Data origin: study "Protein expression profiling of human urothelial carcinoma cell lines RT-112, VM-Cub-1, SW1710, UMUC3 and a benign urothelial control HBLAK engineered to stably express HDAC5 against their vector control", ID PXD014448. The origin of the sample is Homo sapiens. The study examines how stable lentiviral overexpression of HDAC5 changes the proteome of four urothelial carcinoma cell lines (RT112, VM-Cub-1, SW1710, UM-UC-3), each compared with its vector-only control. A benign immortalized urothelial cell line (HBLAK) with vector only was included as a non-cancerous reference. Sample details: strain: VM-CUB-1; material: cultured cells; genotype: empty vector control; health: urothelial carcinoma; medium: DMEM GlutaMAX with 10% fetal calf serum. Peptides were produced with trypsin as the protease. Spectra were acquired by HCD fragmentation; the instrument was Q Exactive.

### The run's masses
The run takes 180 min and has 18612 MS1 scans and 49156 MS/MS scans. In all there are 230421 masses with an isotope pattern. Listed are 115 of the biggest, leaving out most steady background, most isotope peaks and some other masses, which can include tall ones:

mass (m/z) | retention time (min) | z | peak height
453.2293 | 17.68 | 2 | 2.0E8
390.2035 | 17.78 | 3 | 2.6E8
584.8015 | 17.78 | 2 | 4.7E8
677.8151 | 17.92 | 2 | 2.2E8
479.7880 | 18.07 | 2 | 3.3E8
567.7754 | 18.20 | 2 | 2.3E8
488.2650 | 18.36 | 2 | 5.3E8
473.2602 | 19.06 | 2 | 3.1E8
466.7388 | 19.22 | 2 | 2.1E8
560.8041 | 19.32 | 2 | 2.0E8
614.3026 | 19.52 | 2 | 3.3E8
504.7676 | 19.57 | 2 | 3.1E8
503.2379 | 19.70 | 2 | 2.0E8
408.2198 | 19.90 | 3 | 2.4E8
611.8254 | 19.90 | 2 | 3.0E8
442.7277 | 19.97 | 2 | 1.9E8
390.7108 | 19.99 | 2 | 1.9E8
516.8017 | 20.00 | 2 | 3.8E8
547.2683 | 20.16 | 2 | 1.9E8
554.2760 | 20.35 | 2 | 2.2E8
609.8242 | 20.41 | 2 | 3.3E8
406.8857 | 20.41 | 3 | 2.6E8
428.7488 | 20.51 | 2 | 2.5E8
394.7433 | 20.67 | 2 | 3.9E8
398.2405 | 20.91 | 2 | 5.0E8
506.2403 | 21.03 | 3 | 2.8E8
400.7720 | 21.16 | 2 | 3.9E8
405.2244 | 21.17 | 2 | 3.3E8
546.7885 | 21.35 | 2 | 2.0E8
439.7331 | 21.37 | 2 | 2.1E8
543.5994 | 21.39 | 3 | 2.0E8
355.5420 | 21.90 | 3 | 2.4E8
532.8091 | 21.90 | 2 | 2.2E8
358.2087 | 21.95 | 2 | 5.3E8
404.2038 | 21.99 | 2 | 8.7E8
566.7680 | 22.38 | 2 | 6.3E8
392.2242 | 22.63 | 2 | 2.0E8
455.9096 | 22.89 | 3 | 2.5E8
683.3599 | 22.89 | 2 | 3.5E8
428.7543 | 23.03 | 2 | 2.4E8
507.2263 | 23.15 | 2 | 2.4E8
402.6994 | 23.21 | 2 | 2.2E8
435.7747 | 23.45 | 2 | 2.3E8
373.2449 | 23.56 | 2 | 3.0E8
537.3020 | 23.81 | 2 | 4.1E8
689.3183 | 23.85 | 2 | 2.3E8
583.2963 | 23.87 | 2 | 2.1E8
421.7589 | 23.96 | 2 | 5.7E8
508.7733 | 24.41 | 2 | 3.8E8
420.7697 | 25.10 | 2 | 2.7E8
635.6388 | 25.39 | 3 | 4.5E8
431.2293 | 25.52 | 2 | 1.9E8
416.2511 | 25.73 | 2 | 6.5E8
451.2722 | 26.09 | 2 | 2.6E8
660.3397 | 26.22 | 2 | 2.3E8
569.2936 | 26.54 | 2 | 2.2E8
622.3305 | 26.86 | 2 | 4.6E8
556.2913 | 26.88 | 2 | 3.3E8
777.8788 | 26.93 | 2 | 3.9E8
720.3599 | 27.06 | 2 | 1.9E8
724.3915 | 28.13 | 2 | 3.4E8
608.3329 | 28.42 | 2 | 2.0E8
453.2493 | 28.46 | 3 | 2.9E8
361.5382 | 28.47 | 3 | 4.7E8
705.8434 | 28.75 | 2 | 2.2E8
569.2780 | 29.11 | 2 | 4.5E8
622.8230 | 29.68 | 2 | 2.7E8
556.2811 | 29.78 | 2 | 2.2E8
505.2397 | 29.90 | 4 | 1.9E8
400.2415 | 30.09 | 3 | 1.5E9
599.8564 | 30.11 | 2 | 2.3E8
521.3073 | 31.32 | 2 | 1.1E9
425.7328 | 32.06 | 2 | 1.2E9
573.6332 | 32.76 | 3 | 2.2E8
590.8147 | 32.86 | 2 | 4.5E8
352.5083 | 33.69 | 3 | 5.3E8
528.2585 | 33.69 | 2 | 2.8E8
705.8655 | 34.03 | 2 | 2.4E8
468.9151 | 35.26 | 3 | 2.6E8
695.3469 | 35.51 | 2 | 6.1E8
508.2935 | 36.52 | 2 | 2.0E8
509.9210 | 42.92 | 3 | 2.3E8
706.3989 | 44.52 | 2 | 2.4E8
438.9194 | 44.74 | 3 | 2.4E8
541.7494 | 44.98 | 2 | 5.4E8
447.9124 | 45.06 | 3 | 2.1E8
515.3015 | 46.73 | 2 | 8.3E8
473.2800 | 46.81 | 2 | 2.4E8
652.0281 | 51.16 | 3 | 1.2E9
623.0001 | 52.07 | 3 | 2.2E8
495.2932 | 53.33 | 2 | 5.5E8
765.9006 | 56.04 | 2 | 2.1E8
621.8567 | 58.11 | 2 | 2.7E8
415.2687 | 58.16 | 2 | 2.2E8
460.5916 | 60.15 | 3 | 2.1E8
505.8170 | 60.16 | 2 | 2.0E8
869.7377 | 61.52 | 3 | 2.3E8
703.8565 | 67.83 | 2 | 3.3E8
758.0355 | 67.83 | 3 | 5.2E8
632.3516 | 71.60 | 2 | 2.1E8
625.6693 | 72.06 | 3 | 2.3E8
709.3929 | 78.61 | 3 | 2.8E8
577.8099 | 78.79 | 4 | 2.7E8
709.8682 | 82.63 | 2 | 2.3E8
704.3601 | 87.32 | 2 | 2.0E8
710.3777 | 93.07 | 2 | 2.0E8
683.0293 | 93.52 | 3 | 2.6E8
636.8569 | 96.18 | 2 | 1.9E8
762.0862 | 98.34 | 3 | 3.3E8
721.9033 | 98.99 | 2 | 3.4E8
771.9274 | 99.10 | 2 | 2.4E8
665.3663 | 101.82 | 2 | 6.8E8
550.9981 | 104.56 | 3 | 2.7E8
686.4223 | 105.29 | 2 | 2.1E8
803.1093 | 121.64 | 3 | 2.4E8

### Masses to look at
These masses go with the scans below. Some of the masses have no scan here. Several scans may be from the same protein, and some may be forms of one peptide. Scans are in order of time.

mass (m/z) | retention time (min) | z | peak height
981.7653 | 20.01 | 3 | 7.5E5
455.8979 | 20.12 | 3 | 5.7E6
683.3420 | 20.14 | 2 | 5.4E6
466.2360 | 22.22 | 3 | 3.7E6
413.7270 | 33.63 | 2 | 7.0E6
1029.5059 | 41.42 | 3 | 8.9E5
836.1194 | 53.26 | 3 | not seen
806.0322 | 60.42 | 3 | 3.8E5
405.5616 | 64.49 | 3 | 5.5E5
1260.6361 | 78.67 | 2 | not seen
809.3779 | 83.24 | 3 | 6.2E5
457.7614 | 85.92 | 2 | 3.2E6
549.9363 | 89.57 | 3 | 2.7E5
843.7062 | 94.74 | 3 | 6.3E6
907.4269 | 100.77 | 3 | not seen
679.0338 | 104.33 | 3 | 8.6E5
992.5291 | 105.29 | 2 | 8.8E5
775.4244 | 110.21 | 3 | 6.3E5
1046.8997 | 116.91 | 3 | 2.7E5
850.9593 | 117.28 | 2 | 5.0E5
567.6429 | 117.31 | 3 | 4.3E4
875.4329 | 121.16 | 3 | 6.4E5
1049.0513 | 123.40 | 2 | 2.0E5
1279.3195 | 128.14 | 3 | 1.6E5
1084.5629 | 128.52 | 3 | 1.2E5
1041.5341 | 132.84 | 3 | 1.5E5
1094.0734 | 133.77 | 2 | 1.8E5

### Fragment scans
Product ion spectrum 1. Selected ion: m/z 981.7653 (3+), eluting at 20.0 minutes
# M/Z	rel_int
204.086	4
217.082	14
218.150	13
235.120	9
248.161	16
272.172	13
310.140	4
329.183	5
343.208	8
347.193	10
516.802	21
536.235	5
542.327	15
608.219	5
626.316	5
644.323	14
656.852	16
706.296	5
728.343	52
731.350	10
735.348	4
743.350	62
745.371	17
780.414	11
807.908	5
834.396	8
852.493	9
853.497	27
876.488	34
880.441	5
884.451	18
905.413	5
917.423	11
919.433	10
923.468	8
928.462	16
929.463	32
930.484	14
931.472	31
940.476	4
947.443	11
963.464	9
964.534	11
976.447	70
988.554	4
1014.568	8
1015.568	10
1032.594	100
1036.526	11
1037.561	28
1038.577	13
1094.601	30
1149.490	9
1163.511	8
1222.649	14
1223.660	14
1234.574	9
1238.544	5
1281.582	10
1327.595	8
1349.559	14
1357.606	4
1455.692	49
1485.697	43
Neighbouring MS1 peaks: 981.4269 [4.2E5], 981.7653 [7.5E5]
Labelled peaks: y2 +AK = 218.150, y3 +E = 347.193, y7 = 745.371, y8 +C[+57.0215] = 905.413, y10 +EE = 1163.511, y12 +DA = 1349.559, y21²⁺ = 1149.490, b2 +SE = 217.082, b6 = 644.323, b7 +S = 731.350, b9 +TS = 919.433, y3-H2O = 329.183, y7-NH3 = 728.343, b6-H2O = 626.316
ID: SEEGKLSTSQDAAC[+57.0215]KDAEEC[+57.0215]PETAEAK isolated at M+2
Conf.: highly likely

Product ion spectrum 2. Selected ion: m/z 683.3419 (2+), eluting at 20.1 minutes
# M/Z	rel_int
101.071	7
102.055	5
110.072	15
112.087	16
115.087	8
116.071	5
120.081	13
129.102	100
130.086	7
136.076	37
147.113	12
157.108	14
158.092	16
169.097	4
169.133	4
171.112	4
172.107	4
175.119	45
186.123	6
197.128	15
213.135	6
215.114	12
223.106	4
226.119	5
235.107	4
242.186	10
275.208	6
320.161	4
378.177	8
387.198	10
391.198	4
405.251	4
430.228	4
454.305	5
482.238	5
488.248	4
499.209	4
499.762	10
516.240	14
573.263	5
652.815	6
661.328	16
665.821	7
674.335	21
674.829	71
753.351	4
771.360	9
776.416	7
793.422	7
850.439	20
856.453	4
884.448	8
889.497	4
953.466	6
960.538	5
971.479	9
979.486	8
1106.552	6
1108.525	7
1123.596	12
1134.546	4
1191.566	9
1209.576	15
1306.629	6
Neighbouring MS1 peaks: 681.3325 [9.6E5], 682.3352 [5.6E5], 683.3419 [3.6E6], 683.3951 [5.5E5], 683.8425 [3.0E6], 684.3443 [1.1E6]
Labelled peaks: y1 +R = 175.119, y4 +SYG = 482.238, y7 +PTL = 793.422, y8 +G = 850.439, y9 +E = 979.486, y10 +E = 1108.525, y11 +T = 1209.576, b3 +RTE = 387.198, b4 +E = 516.240, b5 +G = 573.263, b7 +PT = 771.360, b8 +L = 884.448, b9 +S = 971.479, b10 +Y = 1134.546, b11 +G = 1191.566, y1-H2O = 157.108, y1-NH3 = 158.092, y2-NH3 = 215.114, y3-NH3 = 378.177, b4-NH3 = 499.209, b7-H2O = 753.351, b9-H2O = 953.466, a4 = 488.248, a8 = 856.453, a10 = 1106.552, parent-H2O²⁺ = 674.335, parent-NH3²⁺ = 674.829, imm(E) = 102.055, imm(R-NH3) = 112.087, imm(Y) = 136.076
ID: RTEEGPTLSYGR
Conf.: almost certain

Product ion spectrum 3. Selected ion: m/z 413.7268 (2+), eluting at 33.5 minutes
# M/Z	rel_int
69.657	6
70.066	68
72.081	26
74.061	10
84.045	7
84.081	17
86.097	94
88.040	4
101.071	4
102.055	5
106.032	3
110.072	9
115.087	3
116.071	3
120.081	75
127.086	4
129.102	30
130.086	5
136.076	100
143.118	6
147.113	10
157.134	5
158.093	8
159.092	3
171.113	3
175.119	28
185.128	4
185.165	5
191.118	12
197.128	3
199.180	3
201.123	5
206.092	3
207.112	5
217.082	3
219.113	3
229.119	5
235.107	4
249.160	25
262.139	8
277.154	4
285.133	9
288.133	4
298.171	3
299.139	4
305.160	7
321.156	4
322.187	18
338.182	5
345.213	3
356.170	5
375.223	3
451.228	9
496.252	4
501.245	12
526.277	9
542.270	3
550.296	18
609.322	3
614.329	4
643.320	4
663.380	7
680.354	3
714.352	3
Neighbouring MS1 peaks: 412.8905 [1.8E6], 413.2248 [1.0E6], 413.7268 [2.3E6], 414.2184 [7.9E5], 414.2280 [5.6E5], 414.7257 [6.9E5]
Labelled peaks: no assignments
ID: no reliable match

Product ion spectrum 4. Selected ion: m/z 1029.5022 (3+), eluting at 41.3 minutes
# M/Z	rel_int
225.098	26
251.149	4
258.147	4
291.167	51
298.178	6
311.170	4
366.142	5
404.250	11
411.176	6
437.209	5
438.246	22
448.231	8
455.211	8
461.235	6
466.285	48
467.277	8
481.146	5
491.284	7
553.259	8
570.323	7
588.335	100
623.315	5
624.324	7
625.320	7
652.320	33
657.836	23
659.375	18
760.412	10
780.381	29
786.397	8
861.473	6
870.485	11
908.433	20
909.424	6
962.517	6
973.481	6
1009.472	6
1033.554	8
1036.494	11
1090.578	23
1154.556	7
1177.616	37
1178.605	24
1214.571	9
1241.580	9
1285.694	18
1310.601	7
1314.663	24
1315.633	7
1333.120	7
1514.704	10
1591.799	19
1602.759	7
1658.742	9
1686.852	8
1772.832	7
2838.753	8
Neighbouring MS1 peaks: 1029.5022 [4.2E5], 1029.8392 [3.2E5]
Labelled peaks: y3 +SGK = 291.167, y4 +L = 404.250, y5 +S = 491.284, y6 +P = 588.335, y7 +A = 659.375, y8 +T = 760.412, y9 +T = 861.473, y10 +T = 962.517, y11 +A = 1033.554, y12 +G = 1090.578, y13 +S = 1177.616, y14 +H = 1314.663, y14²⁺ = 657.836, y17²⁺ +SGI = 786.397, y18 +D = 1686.852, b6 = 652.320, b7 +Q = 780.381, b8 +Q = 908.433, b9 +Q = 1036.494, b13 = 1514.704, b15 +SG = 1658.742, y6-H2O = 570.323, y20-NH3²⁺ = 973.481, b4-H2O = 311.170, b5-H2O = 448.231, b10-H2O²⁺ = 553.259, b22-H2O²⁺ = 1154.556, b26-NH3²⁺ = 1333.120, a6 = 624.324, int SH = 225.098, int IH = 251.149, int AVS = 258.147, int PSL = 298.178, int SHW = 411.176
ID: AAVSHWQQQSYLDSGIHSGATTTAPSLSGK isolated at M+1
Conf.: highly likely

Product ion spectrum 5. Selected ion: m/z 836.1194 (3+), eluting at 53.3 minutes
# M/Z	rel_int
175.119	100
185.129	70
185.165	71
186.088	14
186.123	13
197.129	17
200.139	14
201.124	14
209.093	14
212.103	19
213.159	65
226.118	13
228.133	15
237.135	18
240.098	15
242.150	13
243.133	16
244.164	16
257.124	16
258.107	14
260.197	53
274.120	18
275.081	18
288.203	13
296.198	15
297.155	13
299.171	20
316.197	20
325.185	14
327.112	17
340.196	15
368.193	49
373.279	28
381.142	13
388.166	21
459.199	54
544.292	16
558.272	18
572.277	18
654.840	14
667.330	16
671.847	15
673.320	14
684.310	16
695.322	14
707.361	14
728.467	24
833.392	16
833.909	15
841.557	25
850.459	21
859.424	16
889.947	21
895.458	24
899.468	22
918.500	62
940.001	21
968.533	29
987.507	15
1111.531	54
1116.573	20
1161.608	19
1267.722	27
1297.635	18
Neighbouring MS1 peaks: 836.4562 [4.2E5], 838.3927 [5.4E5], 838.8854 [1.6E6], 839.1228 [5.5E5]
Labelled peaks: y2 +IK = 260.197, y3 +L = 373.279, y6 +VQQ = 728.467, y7 +L = 841.557, y12 = 1267.722, y17²⁺ = 918.500, y21²⁺ = 1161.608, b2 +IA = 185.129, b3 +N = 299.171, b4 +C[+57.0215] = 459.199, b5 +I = 572.277, b8 +VHS = 895.458, b10 +TD = 1111.531, b16²⁺ = 833.392, b17²⁺ +L = 889.947, a5 = 544.292, int NC[+57.0215]I = 388.166
ID: IANC[+57.0215]IVHSTDKGPNSALVQQLIK
Conf.: almost certain

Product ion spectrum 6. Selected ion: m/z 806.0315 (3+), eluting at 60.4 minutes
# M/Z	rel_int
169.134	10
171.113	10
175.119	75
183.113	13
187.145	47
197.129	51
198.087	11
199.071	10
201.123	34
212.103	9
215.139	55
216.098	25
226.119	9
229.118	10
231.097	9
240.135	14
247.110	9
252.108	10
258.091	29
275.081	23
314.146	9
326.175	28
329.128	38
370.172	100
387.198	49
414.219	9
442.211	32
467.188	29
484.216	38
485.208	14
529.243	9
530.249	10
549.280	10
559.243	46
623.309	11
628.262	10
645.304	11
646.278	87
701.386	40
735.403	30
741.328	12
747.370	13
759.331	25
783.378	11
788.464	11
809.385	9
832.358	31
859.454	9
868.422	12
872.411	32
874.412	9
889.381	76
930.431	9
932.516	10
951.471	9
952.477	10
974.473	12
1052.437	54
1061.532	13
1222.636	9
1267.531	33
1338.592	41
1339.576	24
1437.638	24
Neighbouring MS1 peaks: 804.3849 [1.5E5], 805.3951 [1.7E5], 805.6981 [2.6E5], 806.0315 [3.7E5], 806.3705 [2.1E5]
Labelled peaks: y1 +R = 175.119, y9²⁺ = 530.249, y15²⁺ = 889.381, b7 = 735.403, b12-H2O = 1338.592, b12-NH3 = 1339.576
ID: RPPVSTPC[+57.0215]AM[+15.9949]ENGGC[+57.0215]SHLC[+57.0215]LR isolated at M+1
Conf.: less likely
Competing matches: AAPGSC[+57.0215]ALWSYC[+57.0215]GRGWSRAM[+15.9949]R (less likely)

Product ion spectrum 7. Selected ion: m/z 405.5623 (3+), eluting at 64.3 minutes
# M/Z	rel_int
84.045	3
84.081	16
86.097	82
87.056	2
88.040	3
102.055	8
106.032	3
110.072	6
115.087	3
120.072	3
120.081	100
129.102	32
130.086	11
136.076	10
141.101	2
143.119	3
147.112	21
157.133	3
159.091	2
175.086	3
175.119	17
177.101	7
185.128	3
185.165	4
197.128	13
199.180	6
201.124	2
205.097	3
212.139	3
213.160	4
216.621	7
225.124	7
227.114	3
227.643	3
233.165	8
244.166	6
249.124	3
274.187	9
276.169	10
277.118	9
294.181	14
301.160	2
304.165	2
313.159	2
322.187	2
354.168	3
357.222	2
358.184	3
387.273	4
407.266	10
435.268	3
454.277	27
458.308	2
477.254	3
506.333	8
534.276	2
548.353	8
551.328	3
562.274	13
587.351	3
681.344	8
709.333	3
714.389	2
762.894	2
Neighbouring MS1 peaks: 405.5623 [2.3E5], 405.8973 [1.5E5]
Labelled peaks: y1 +K = 147.112, y2 +F = 294.181, y3 +L = 407.266, y4 +V = 506.333, b2 +[+57.0215]-SR = 301.160, b3 +G = 358.184, b5 +FG = 562.274, b6 +F = 709.333, y1-H2O = 129.102, y1-NH3 = 130.086, y2-H2O = 276.169, a5 = 534.276, a6 = 681.344, int GF-CO = 177.101, int VL-CO = 185.165, int GF = 205.097, int VL = 213.160, int GFV = 304.165, imm(K-NH3) = 84.081, imm(L/I) = 86.097, imm(F) = 120.081
ID: [+57.0215]-SRGFGFVLFK
Conf.: more likely than not

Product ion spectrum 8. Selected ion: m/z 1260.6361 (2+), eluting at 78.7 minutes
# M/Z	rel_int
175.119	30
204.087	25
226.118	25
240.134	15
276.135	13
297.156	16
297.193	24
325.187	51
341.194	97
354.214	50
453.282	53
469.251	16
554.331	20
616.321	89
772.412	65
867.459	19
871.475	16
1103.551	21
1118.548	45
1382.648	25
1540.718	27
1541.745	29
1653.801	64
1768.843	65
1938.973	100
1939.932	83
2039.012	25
Labelled peaks: y3 +HGK = 341.194, y4 +Q = 469.251, y5 +F = 616.321, y7 +GV = 772.412, y8 +V = 871.475, y10 +SC[+57.0215] = 1118.548, y12 +TY = 1382.648, y14 +GT = 1540.718, y15 +L = 1653.801, y16 +D = 1768.843, y18 +GI = 1938.973, y21²⁺ +PAV = 1103.551, b9 = 867.459, b2-H2O = 240.134, b3-H2O = 297.156, int GPA = 226.118, int FQ = 276.135, int GPAV = 325.187, int KGPA = 354.214
ID: [+42.0106]-SKGPAVGIDLGTTYSC[+57.0215]VGVFQHGK
Conf.: almost certain

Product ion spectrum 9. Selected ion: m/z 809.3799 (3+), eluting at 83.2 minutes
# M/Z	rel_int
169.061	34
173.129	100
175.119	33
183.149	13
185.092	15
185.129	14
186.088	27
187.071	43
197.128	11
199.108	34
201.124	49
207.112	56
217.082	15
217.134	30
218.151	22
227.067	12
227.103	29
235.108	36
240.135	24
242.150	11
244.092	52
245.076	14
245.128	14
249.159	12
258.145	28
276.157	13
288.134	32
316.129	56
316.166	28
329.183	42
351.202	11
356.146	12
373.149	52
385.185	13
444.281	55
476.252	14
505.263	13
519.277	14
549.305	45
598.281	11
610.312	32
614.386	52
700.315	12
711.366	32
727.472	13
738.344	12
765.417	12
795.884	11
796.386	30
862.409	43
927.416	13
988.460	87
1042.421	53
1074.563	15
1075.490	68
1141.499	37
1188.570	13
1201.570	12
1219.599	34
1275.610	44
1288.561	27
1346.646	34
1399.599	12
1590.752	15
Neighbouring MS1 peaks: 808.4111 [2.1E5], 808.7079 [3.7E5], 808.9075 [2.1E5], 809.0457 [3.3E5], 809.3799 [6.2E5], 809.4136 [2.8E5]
Labelled peaks: no assignments
ID: none found

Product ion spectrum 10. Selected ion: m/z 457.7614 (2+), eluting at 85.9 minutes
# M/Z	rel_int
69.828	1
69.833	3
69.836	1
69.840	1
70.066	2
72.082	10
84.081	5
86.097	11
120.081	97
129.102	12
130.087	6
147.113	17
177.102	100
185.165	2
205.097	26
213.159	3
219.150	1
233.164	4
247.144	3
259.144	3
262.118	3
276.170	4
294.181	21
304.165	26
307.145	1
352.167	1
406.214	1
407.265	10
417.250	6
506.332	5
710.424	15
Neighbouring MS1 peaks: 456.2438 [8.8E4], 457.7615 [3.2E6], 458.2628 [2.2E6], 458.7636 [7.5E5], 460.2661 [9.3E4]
Labelled peaks: y1 +K = 147.113, y2 +F = 294.181, y3 +L = 407.265, y4 +V = 506.332, y6 +GF = 710.424, b2 +GF = 205.097, b3 +G = 262.118, y1-H2O = 129.102, y1-NH3 = 130.087, y2-H2O = 276.170, a2 = 177.102, int VL-CO = 185.165, int VL = 213.159, int FV-CO = 219.150, int FV = 247.144, int GFV = 304.165, int FGF = 352.167, int GFVL = 417.250, imm(V) = 72.082, imm(K-NH3) = 84.081, imm(L/I) = 86.097, imm(F) = 120.081
ID: GFGFVLFK
Conf.: almost certain

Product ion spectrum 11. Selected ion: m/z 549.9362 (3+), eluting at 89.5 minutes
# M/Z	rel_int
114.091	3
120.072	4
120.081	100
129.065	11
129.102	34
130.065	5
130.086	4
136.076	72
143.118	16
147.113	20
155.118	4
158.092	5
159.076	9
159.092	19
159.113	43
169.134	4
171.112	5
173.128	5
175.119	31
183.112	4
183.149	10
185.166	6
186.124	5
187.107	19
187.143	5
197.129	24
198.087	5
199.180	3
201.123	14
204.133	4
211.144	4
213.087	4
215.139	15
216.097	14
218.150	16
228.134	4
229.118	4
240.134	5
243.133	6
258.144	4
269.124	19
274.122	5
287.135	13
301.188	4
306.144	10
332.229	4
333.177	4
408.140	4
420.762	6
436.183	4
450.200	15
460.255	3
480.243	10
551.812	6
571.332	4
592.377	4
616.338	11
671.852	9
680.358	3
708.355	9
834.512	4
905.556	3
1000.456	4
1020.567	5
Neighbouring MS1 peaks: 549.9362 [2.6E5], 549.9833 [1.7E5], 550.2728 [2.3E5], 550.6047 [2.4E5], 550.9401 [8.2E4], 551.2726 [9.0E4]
Labelled peaks: y1 +K = 147.113, y2 +A = 218.150, y3 +D = 333.177, y4 +F = 480.243, y6 +DI = 708.355, y8 +YE = 1000.456, b2 +[+57.0215]-GT = 216.097, b3 +A = 287.135, b4 +Y = 450.200, y1-H2O = 129.102, y1-NH3 = 130.086, y2-NH3 = 201.123, b2-H2O = 198.087, b3-H2O = 269.124, int DI = 229.118, int YED = 408.140, imm(F) = 120.081, imm(Y) = 136.076
ID: [+57.0215]-GTAYVVYEDIFDAK
Conf.: more likely than not

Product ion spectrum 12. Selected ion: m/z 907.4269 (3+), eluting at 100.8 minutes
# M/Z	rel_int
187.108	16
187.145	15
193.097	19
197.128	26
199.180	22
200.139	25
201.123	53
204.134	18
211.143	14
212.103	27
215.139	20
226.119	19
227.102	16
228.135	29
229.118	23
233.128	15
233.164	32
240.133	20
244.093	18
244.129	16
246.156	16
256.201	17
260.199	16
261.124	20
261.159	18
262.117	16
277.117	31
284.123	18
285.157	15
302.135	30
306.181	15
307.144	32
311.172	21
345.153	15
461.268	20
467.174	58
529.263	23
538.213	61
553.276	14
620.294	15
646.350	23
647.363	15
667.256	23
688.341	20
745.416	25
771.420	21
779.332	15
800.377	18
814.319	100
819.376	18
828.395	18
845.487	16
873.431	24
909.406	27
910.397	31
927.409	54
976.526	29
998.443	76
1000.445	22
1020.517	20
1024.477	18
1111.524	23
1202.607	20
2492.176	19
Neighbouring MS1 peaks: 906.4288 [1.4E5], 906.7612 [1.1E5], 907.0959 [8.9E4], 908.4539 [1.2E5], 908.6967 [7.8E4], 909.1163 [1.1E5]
Labelled peaks: y2 +C[+57.0215]K = 307.144, y3 +C[+57.0215] = 467.174, y4 +A = 538.213, y5 +E = 667.256, y6 +F = 814.319, y7 +L = 927.409, y8 +A = 998.443, y9 +I = 1111.524, b2 +VS = 187.108, b3 +D = 302.135, b5 +IN = 529.263, y7-H2O = 909.406, b3-H2O = 284.123, b8-NH3 = 873.431, int GNI = 285.157
ID: VSDINFTLNTNESGNIALFEAC[+57.0215]C[+57.0215]K isolated at M+3
Conf.: more likely than not

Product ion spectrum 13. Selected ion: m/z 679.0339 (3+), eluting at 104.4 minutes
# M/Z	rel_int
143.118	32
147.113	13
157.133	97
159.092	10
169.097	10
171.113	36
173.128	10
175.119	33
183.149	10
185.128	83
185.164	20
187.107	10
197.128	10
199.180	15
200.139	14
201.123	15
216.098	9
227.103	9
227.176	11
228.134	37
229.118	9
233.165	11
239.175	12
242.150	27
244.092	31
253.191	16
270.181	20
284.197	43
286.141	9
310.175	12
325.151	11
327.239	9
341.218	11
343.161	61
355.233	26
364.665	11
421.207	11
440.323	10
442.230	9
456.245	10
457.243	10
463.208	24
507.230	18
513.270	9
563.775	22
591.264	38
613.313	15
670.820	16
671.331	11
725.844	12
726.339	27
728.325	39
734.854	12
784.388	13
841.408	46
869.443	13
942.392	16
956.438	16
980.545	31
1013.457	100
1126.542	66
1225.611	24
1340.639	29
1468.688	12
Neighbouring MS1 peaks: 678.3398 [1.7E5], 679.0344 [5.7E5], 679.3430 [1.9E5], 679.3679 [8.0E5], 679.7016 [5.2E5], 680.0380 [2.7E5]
Labelled peaks: y1 +R = 175.119, y3 +C[+57.0215]Q = 463.208, y4 +Q = 591.264, y5 +H = 728.325, y5²⁺ = 364.665, y6 +L = 841.408, y6²⁺ = 421.207, y7 +D = 956.438, y8 +G = 1013.457, y8²⁺ = 507.230, y9 +I = 1126.542, y9²⁺ = 563.775, y10 +V = 1225.611, y10²⁺ = 613.313, y11 +D = 1340.639, y11²⁺ = 670.820, y12 +Q = 1468.688, y12²⁺ = 734.854, y13²⁺ +V = 784.388, y15²⁺ +GL = 869.443, b2 +AL = 185.128, b4 +LG = 355.233, y12-H2O²⁺ = 725.844, y12-NH3²⁺ = 726.339, a2 = 157.133, a4 = 327.239, int LL-CO = 199.180, int VQ-CO = 200.139, int DL-CO = 201.123, int QD-CO = 216.098, int LL = 227.176, int VQ = 228.134, int DL = 229.118, int QD = 244.092, int GLV = 270.181, int LLG = 284.197, int LVQ = 341.218, int VQD = 343.161, int VQDV = 442.230, int LVQD = 456.245
ID: ALLGLVQDVIGDLHQC[+57.0215]QR
Conf.: almost certain
Looks chimeric with: IGDQEFDHLPALLEFYK (3+), giving y1 = 147.113, b2 = 171.113, b3 = 286.141, y2 = 310.175, y3 = 457.243, b8 = 942.392, y8 = 980.545

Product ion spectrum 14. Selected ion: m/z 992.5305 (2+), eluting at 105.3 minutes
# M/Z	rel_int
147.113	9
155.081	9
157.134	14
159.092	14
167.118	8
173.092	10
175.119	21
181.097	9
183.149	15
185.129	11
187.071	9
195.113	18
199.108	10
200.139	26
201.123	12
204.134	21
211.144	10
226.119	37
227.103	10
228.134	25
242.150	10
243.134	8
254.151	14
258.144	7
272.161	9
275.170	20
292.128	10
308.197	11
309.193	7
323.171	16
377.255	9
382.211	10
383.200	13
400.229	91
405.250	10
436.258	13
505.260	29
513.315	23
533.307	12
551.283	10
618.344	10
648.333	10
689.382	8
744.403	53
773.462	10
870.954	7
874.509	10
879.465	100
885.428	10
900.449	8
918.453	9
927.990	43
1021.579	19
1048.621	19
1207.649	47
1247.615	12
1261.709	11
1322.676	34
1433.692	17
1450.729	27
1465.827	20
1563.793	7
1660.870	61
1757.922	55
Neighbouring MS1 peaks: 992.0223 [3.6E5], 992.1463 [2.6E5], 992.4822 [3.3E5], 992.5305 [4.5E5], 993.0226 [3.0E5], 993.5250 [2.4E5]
Labelled peaks: y1 +R = 175.119, y9 = 1048.621, y11 +NV = 1261.709, y13 +GF = 1465.827, b2 +[+57.0215]-GL = 228.134, b8-H2O = 918.453, a2 = 200.139
ID: [+57.0215]-GLYQGFNVSVQGIIIYR
Conf.: less likely
Competing matches: PKPPLASAEGPAVPSPSPQR isolated at M+1 (less likely)

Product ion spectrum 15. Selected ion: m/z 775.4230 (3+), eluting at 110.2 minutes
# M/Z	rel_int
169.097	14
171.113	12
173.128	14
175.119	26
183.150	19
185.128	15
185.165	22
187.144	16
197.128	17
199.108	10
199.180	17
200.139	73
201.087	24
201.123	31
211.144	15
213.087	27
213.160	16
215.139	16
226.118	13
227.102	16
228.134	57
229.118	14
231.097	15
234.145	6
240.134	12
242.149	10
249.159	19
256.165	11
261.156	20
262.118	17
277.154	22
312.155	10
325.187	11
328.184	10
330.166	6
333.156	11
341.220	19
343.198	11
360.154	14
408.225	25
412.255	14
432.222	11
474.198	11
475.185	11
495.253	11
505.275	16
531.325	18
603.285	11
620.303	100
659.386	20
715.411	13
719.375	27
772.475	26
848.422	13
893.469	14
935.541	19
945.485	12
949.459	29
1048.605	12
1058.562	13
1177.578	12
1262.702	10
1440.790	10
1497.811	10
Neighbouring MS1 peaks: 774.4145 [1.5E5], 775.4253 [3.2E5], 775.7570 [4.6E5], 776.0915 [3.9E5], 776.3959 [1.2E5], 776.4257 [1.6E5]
Labelled peaks: y2 +NK = 261.156, y3 +F = 408.225, y5 +PD = 620.303, y6 +V = 719.375, y7 +E = 848.422, y8 +T = 949.459, y10 +DI = 1177.578, b6 = 659.386, b7 +I = 772.475, b8 +Y = 935.541, b9 +L = 1048.605, b11 +VD = 1262.702, y5-NH3 = 603.285, b2-NH3 = 211.144, b3-NH3 = 325.187, int VPD = 312.155, int LVD = 328.184, int DIT = 330.166, int NFA = 333.156, int PDF = 360.154, int NFAV = 432.222, int PDFN = 474.198
ID: VKNFAVIYLVDITEVPDFNK
Conf.: almost certain

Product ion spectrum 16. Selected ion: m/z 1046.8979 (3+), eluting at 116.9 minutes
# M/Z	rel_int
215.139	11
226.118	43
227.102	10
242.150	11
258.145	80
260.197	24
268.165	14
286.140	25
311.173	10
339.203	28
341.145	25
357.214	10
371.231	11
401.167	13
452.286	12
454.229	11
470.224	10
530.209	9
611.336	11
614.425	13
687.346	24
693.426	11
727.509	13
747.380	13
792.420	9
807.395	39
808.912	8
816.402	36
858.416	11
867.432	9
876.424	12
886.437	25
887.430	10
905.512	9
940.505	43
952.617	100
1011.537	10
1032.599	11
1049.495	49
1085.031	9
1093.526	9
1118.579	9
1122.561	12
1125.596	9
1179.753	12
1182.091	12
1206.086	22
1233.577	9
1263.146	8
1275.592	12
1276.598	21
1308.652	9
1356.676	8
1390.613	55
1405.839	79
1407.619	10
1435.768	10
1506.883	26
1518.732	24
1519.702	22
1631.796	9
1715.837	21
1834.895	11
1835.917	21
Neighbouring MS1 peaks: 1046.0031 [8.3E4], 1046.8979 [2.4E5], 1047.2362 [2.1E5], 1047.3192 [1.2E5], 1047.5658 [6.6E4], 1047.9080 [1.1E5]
Labelled peaks: y2 +LK = 260.197, y5 +LLQ = 614.425, y6 +I = 727.509, y8 +PQ = 952.617, y10 +NL = 1179.753, y12 +PE = 1405.839, y13 +T = 1506.883, b12 = 1519.702, b14²⁺ +IT = 867.432, b21²⁺ = 1263.146, y3-NH3 = 371.231, b14-H2O = 1715.837, b14-H2O²⁺ = 858.416, b18-H2O²⁺ = 1085.031, int LPQ = 339.203, int PEN = 341.145, int LPQI = 452.286, int PENL = 454.229, int PQILLQ = 693.426
ID: DLDELSRYPEDK[+58.0055]ITPENLPQILLQLK
Conf.: less likely

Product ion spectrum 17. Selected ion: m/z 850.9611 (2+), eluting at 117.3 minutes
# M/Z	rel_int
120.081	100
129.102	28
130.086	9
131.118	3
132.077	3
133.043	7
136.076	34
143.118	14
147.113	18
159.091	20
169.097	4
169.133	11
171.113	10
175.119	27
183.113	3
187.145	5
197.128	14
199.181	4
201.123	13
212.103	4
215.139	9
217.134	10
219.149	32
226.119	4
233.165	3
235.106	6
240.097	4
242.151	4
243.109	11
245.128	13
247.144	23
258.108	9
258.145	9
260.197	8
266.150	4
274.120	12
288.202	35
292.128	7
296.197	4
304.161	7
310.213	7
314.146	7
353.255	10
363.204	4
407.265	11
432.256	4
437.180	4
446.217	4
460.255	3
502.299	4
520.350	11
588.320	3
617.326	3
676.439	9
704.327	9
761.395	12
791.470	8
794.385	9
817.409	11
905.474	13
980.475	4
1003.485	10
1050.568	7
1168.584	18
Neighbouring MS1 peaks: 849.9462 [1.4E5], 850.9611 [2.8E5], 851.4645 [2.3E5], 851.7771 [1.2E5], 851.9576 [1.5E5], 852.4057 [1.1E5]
Labelled peaks: y1 +K = 147.113, y2 +L = 260.197, y3 +F = 407.265, y4 +I = 520.350, y6 +GV = 676.439, y7 +D = 791.470, y9 +C[+57.0215]V = 1050.568, b2 +VF = 247.144, y1-H2O = 129.102, y1-NH3 = 130.086, a2 = 219.149, int SGL = 258.145, int FSG-H2O = 274.120, int FSG = 292.128, imm(F) = 120.081, imm(C(cam)) = 133.043
ID: VFFSGLC[+57.0215]VDGVIFLK
Conf.: almost certain

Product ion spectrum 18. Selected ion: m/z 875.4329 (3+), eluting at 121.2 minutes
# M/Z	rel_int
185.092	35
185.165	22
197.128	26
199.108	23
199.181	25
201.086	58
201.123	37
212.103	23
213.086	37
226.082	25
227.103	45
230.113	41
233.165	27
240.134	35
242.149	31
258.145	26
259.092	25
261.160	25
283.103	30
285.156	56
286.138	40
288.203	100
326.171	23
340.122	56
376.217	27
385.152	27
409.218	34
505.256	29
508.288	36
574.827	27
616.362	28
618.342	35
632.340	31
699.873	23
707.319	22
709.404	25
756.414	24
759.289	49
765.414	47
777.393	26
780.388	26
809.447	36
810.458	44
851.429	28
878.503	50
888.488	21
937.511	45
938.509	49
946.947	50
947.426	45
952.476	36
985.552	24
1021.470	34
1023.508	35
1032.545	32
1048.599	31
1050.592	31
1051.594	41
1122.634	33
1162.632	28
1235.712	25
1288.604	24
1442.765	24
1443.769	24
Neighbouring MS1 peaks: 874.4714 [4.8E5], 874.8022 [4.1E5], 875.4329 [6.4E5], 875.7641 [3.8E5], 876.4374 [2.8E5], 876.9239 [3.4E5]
Labelled peaks: y2 +IR = 288.203, y5²⁺ +TFD = 326.171, y6 +E = 780.388, y7 +A = 851.429, y8 +T = 952.476, y9 +A = 1023.508, y17²⁺ = 946.947, b3 +ADV = 286.138, a3 = 258.145
ID: ADVVFLSPPWGGPDYATAETFDIR
Conf.: highly likely

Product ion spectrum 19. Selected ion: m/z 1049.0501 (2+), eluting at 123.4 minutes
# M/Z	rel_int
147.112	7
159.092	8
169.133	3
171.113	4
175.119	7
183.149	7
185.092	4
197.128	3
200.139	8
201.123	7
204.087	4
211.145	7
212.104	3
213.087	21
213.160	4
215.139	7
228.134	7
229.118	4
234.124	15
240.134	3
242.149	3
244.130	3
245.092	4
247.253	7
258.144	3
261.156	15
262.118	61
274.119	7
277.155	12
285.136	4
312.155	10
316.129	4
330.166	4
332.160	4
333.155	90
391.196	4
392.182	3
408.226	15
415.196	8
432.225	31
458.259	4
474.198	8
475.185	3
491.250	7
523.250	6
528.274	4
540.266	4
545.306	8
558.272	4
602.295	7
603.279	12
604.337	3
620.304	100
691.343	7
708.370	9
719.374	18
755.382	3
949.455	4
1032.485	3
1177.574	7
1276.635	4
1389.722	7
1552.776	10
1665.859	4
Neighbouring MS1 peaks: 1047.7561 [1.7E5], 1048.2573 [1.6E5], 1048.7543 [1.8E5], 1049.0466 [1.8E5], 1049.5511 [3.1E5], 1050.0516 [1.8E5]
Against scan 15, the neutral mass is about 227.16 Da lighter. Shared peaks include scan 15's y2, y3, y5, y6, y8 and y10. Moved by the same mass: scan 15's b6 to 432.225 (b4 here), b7 to 545.306 (b5 here), b8 to 708.370 (b6 here).
Labelled peaks: y1 +K = 147.112, y2 +N = 261.156, y3 +F = 408.226, y4 +D = 523.250, y5 +P = 620.304, y6 +V = 719.374, y8 +TE = 949.455, y10 +DI = 1177.574, y11 +V = 1276.635, y12 +L = 1389.722, y13 +Y = 1552.776, y14 +I = 1665.859, b2 +NF = 262.118, b3 +A = 333.155, b4 +V = 432.225, b5 +I = 545.306, b6 +Y = 708.370, y2-NH3 = 244.130, y3-NH3 = 391.196, y5-H2O = 602.295, y5-NH3 = 603.279, b2-NH3 = 245.092, b3-NH3 = 316.129, b4-NH3 = 415.196, b5-NH3 = 528.274, b6-NH3 = 691.343, a2 = 234.124, int VP-CO = 169.133, int AV = 171.113, int PD-CO = 185.092, int VP = 197.128, int DI-CO = 201.123, int PD = 213.087, int VI = 213.160, int IT = 215.139, int DI = 229.118, int IY = 277.155, int VPD = 312.155, int DIT = 330.166, int PDFN = 474.198, int YLVD = 491.250
ID: NFAVIYLVDITEVPDFNK
Conf.: almost certain

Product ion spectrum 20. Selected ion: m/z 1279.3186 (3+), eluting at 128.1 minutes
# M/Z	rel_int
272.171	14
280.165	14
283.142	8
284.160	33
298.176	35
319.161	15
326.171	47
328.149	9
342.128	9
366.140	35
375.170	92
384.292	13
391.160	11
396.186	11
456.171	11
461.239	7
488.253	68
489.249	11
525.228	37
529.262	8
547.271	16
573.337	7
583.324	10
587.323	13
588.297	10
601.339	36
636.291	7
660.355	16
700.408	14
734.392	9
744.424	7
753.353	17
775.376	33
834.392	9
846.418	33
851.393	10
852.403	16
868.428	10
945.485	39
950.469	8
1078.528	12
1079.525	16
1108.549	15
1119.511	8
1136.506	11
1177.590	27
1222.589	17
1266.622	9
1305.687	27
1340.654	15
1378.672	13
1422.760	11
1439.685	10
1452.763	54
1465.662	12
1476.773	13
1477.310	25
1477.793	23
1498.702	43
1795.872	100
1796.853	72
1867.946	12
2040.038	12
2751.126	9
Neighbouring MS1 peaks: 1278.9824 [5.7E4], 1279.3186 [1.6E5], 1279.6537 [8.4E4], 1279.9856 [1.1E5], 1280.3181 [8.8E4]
Labelled peaks: y3 +DGK = 319.161, y5 +EV = 547.271, y6 +I = 660.355, y7 +D = 775.376, y8 +A = 846.418, y9 +V = 945.485, y10 +Y = 1108.549, y11 +N = 1222.589, y13 +FE = 1498.702, y16 +PTV = 1795.872, b3 +TC[+57.0215]L = 375.170, b4 +L = 488.253, b5 +I = 601.339, b6 +V = 700.408, b11 = 1305.687, b12 +F = 1452.763, b17 = 2040.038, y5-H2O = 529.262, b5-H2O = 583.324, int VPT-H2O = 280.165, int VPT = 298.176, int PEV = 326.171, int DQF = 391.160, int YVPT = 461.239
ID: TC[+57.0215]LLIVFSKDQFPEVYVPTVFENYVADIEVDGK isolated at M+1
Conf.: highly likely

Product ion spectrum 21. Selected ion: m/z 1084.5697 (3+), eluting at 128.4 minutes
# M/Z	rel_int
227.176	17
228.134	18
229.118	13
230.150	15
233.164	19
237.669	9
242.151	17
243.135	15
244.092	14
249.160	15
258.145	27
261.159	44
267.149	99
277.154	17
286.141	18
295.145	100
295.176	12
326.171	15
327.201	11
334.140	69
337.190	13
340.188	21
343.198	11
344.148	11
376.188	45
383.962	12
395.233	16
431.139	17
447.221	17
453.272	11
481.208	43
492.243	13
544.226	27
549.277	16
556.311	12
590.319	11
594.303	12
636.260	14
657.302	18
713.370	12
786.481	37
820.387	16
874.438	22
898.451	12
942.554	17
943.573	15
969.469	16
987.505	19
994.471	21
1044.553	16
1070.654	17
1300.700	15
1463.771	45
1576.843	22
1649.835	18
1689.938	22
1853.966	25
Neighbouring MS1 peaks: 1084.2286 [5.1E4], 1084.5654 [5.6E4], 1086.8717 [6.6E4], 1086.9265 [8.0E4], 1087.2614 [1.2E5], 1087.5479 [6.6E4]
Labelled peaks: y8 = 786.481, y10 +GV = 942.554, y11 +K = 1070.654, y13 +DD = 1300.700, y14 +Y = 1463.771, y15 +L = 1576.843, y16 +L = 1689.938, b2 +FF = 295.145, b4 +AD = 481.208, a2 = 267.149, int GLG = 228.134, int GVGL = 327.201, int FAD = 334.140, int DFL = 376.188, int AEDD = 431.139, int ADFL = 447.221
ID: FFADFLLAEDDIYLLYDDKGVGLGEALVK isolated at M+2
Conf.: highly likely

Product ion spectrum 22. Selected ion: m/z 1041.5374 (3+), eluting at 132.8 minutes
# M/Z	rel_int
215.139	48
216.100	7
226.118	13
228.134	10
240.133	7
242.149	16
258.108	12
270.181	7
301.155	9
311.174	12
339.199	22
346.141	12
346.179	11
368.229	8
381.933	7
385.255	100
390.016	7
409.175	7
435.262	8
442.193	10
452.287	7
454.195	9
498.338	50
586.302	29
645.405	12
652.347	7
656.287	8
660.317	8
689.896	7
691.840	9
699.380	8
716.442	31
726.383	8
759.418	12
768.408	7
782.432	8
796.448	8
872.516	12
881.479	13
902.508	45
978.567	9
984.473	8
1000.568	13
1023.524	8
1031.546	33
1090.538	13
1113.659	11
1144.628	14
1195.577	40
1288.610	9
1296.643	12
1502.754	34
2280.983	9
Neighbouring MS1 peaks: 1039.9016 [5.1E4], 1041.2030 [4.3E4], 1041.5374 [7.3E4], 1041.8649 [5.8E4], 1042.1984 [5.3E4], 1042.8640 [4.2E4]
Labelled peaks: y3 +PLR = 385.255, y4 +L = 498.338, y5 +F = 645.405, y6 +A = 716.442, y8 +GE = 902.508, y9 +E = 1031.546, y10 +L = 1144.628, y14 = 1502.754, b6 = 586.302, b7 +L = 699.380, y3-NH3 = 368.229, b8-H2O = 782.432, b9-H2O = 881.479, int LT = 215.139, int LGA = 242.149, int GEA = 258.108
ID: AGAC[+57.0215]LLLTVLDYDTLGADDLEGEAFLPLR isolated at M+1
Conf.: highly likely

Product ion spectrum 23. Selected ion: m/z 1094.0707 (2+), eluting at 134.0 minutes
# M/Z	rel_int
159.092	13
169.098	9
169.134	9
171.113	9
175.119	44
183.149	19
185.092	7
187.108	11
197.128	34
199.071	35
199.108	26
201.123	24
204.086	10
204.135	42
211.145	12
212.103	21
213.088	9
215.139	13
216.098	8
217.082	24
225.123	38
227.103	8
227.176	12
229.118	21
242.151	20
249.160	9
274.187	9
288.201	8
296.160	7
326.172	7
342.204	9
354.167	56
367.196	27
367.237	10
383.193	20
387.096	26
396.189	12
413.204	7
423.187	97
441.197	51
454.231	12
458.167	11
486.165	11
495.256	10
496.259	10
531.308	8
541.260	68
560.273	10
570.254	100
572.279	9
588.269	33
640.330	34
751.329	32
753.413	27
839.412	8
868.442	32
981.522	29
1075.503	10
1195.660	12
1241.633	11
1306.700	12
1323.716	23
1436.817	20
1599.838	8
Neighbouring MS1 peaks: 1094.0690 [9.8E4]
Labelled peaks: y2 +GK = 204.135, y3 +Y = 367.196, y4 +S = 454.231, y5 +S = 541.260, y6 +V = 640.330, y7 +I = 753.413, y8 +D = 868.442, y9 +L = 981.522, y11 +TL = 1195.660, y12 +Q = 1323.716, y13 +I = 1436.817, y14 +Y = 1599.838, b2 +[-17.0265]-QL = 225.123, b3 +E = 354.167, b4 +S = 441.197, b5 +F = 588.269, b6 +Y = 751.329, y2-NH3 = 187.108, y12-NH3 = 1306.700, b4-H2O = 423.187, b5-H2O = 570.254, b9-H2O = 1075.503, a2 = 197.128, a3 = 326.172, a4 = 413.204, a5 = 560.273, int ES-H2O = 199.071, int LD-CO = 201.123, int TL = 215.139, int ES = 217.082, int LL = 227.176, int LD = 229.118, int IQ = 242.151, int LLD = 342.204
ID: [-17.0265]-QLESFYIQTLLDIVSSYGK
Conf.: almost certain

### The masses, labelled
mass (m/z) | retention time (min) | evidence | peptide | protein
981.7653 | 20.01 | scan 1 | SEEGKLSTSQDAAC[+57.0215]KDAEEC[+57.0215]PETAEAK isolated at M+2 | PPP6R3
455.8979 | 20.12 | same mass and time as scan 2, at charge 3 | RTEEGPTLSYGR | MATR3
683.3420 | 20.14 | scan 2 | RTEEGPTLSYGR | MATR3
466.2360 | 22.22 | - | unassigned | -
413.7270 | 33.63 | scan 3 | unassigned | -
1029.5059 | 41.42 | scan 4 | AAVSHWQQQSYLDSGIHSGATTTAPSLSGK isolated at M+1 | CTNNB1
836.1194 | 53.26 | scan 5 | IANC[+57.0215]IVHSTDKGPNSALVQQLIK | PPP6R3
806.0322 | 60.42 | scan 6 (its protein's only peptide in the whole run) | RPPVSTPC[+57.0215]AM[+15.9949]ENGGC[+57.0215]SHLC[+57.0215]LR isolated at M+1 (only a guess) | LRP4, if the peptide is right (rests on one peptide)
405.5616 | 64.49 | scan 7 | [+57.0215]-SRGFGFVLFK (uncertain) | HNRNPD (or a close relative), if the peptide is right
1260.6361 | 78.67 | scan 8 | [+42.0106]-SKGPAVGIDLGTTYSC[+57.0215]VGVFQHGK | HSPA8
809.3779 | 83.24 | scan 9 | unassigned | -
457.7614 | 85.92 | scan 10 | GFGFVLFK | HNRNPD (or a close relative)
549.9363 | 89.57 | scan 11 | [+57.0215]-GTAYVVYEDIFDAK (uncertain) | SF3B6, if the peptide is right
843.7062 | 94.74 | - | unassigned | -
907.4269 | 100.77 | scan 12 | VSDINFTLNTNESGNIALFEAC[+57.0215]C[+57.0215]K isolated at M+3 (uncertain) | PPP6R3, if the peptide is right
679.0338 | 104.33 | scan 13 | ALLGLVQDVIGDLHQC[+57.0215]QR | UNC13D
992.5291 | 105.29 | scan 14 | [+57.0215]-GLYQGFNVSVQGIIIYR (only a guess) | SLC25A5 (or a close relative), if the peptide is right
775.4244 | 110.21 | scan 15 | VKNFAVIYLVDITEVPDFNK | TXNL4A
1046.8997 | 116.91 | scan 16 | DLDELSRYPEDK[+58.0055]ITPENLPQILLQLK (only a guess) | MATR3, if the peptide is right
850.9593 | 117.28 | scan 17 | VFFSGLC[+57.0215]VDGVIFLK | RBM12B
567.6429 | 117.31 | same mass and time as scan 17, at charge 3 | VFFSGLC[+57.0215]VDGVIFLK | RBM12B
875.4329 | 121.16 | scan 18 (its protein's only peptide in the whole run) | ADVVFLSPPWGGPDYATAETFDIR | TGS1 (rests on one peptide)
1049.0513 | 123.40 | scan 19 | NFAVIYLVDITEVPDFNK | TXNL4A
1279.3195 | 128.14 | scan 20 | TC[+57.0215]LLIVFSKDQFPEVYVPTVFENYVADIEVDGK isolated at M+1 | -
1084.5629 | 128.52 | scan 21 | FFADFLLAEDDIYLLYDDKGVGLGEALVK isolated at M+2 | RBM12B
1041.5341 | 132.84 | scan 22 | AGAC[+57.0215]LLLTVLDYDTLGADDLEGEAFLPLR isolated at M+1 | UNC13D
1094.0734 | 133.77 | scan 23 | [-17.0265]-QLESFYIQTLLDIVSSYGK | HEXA

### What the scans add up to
- Scans 1 and 5: 2 peptides of Serine/threonine-protein phosphatase 6 regulatory subunit 3 (PPP6R3, Q5H9R7). These scans cover residues 464-486 and 817-843 of its 873 residues. Scan 12 may belong here too.
- Scans 13 and 22: 2 peptides of Protein unc-13 homolog D (UNC13D, Q70J99). These scans cover residues 490-507 and 995-1023 of its 1090 residues.
- Scans 15 and 19: 2 peptides of Thioredoxin-like protein 4A (TXNL4A, P83876). These scans cover residues 52-71 of its 142 residues.
- Scans 17 and 21: 2 peptides of RNA-binding protein 12B (RBM12B, Q8IXT5). These scans cover residues 173-187 and 419-447 of its 1001 residues.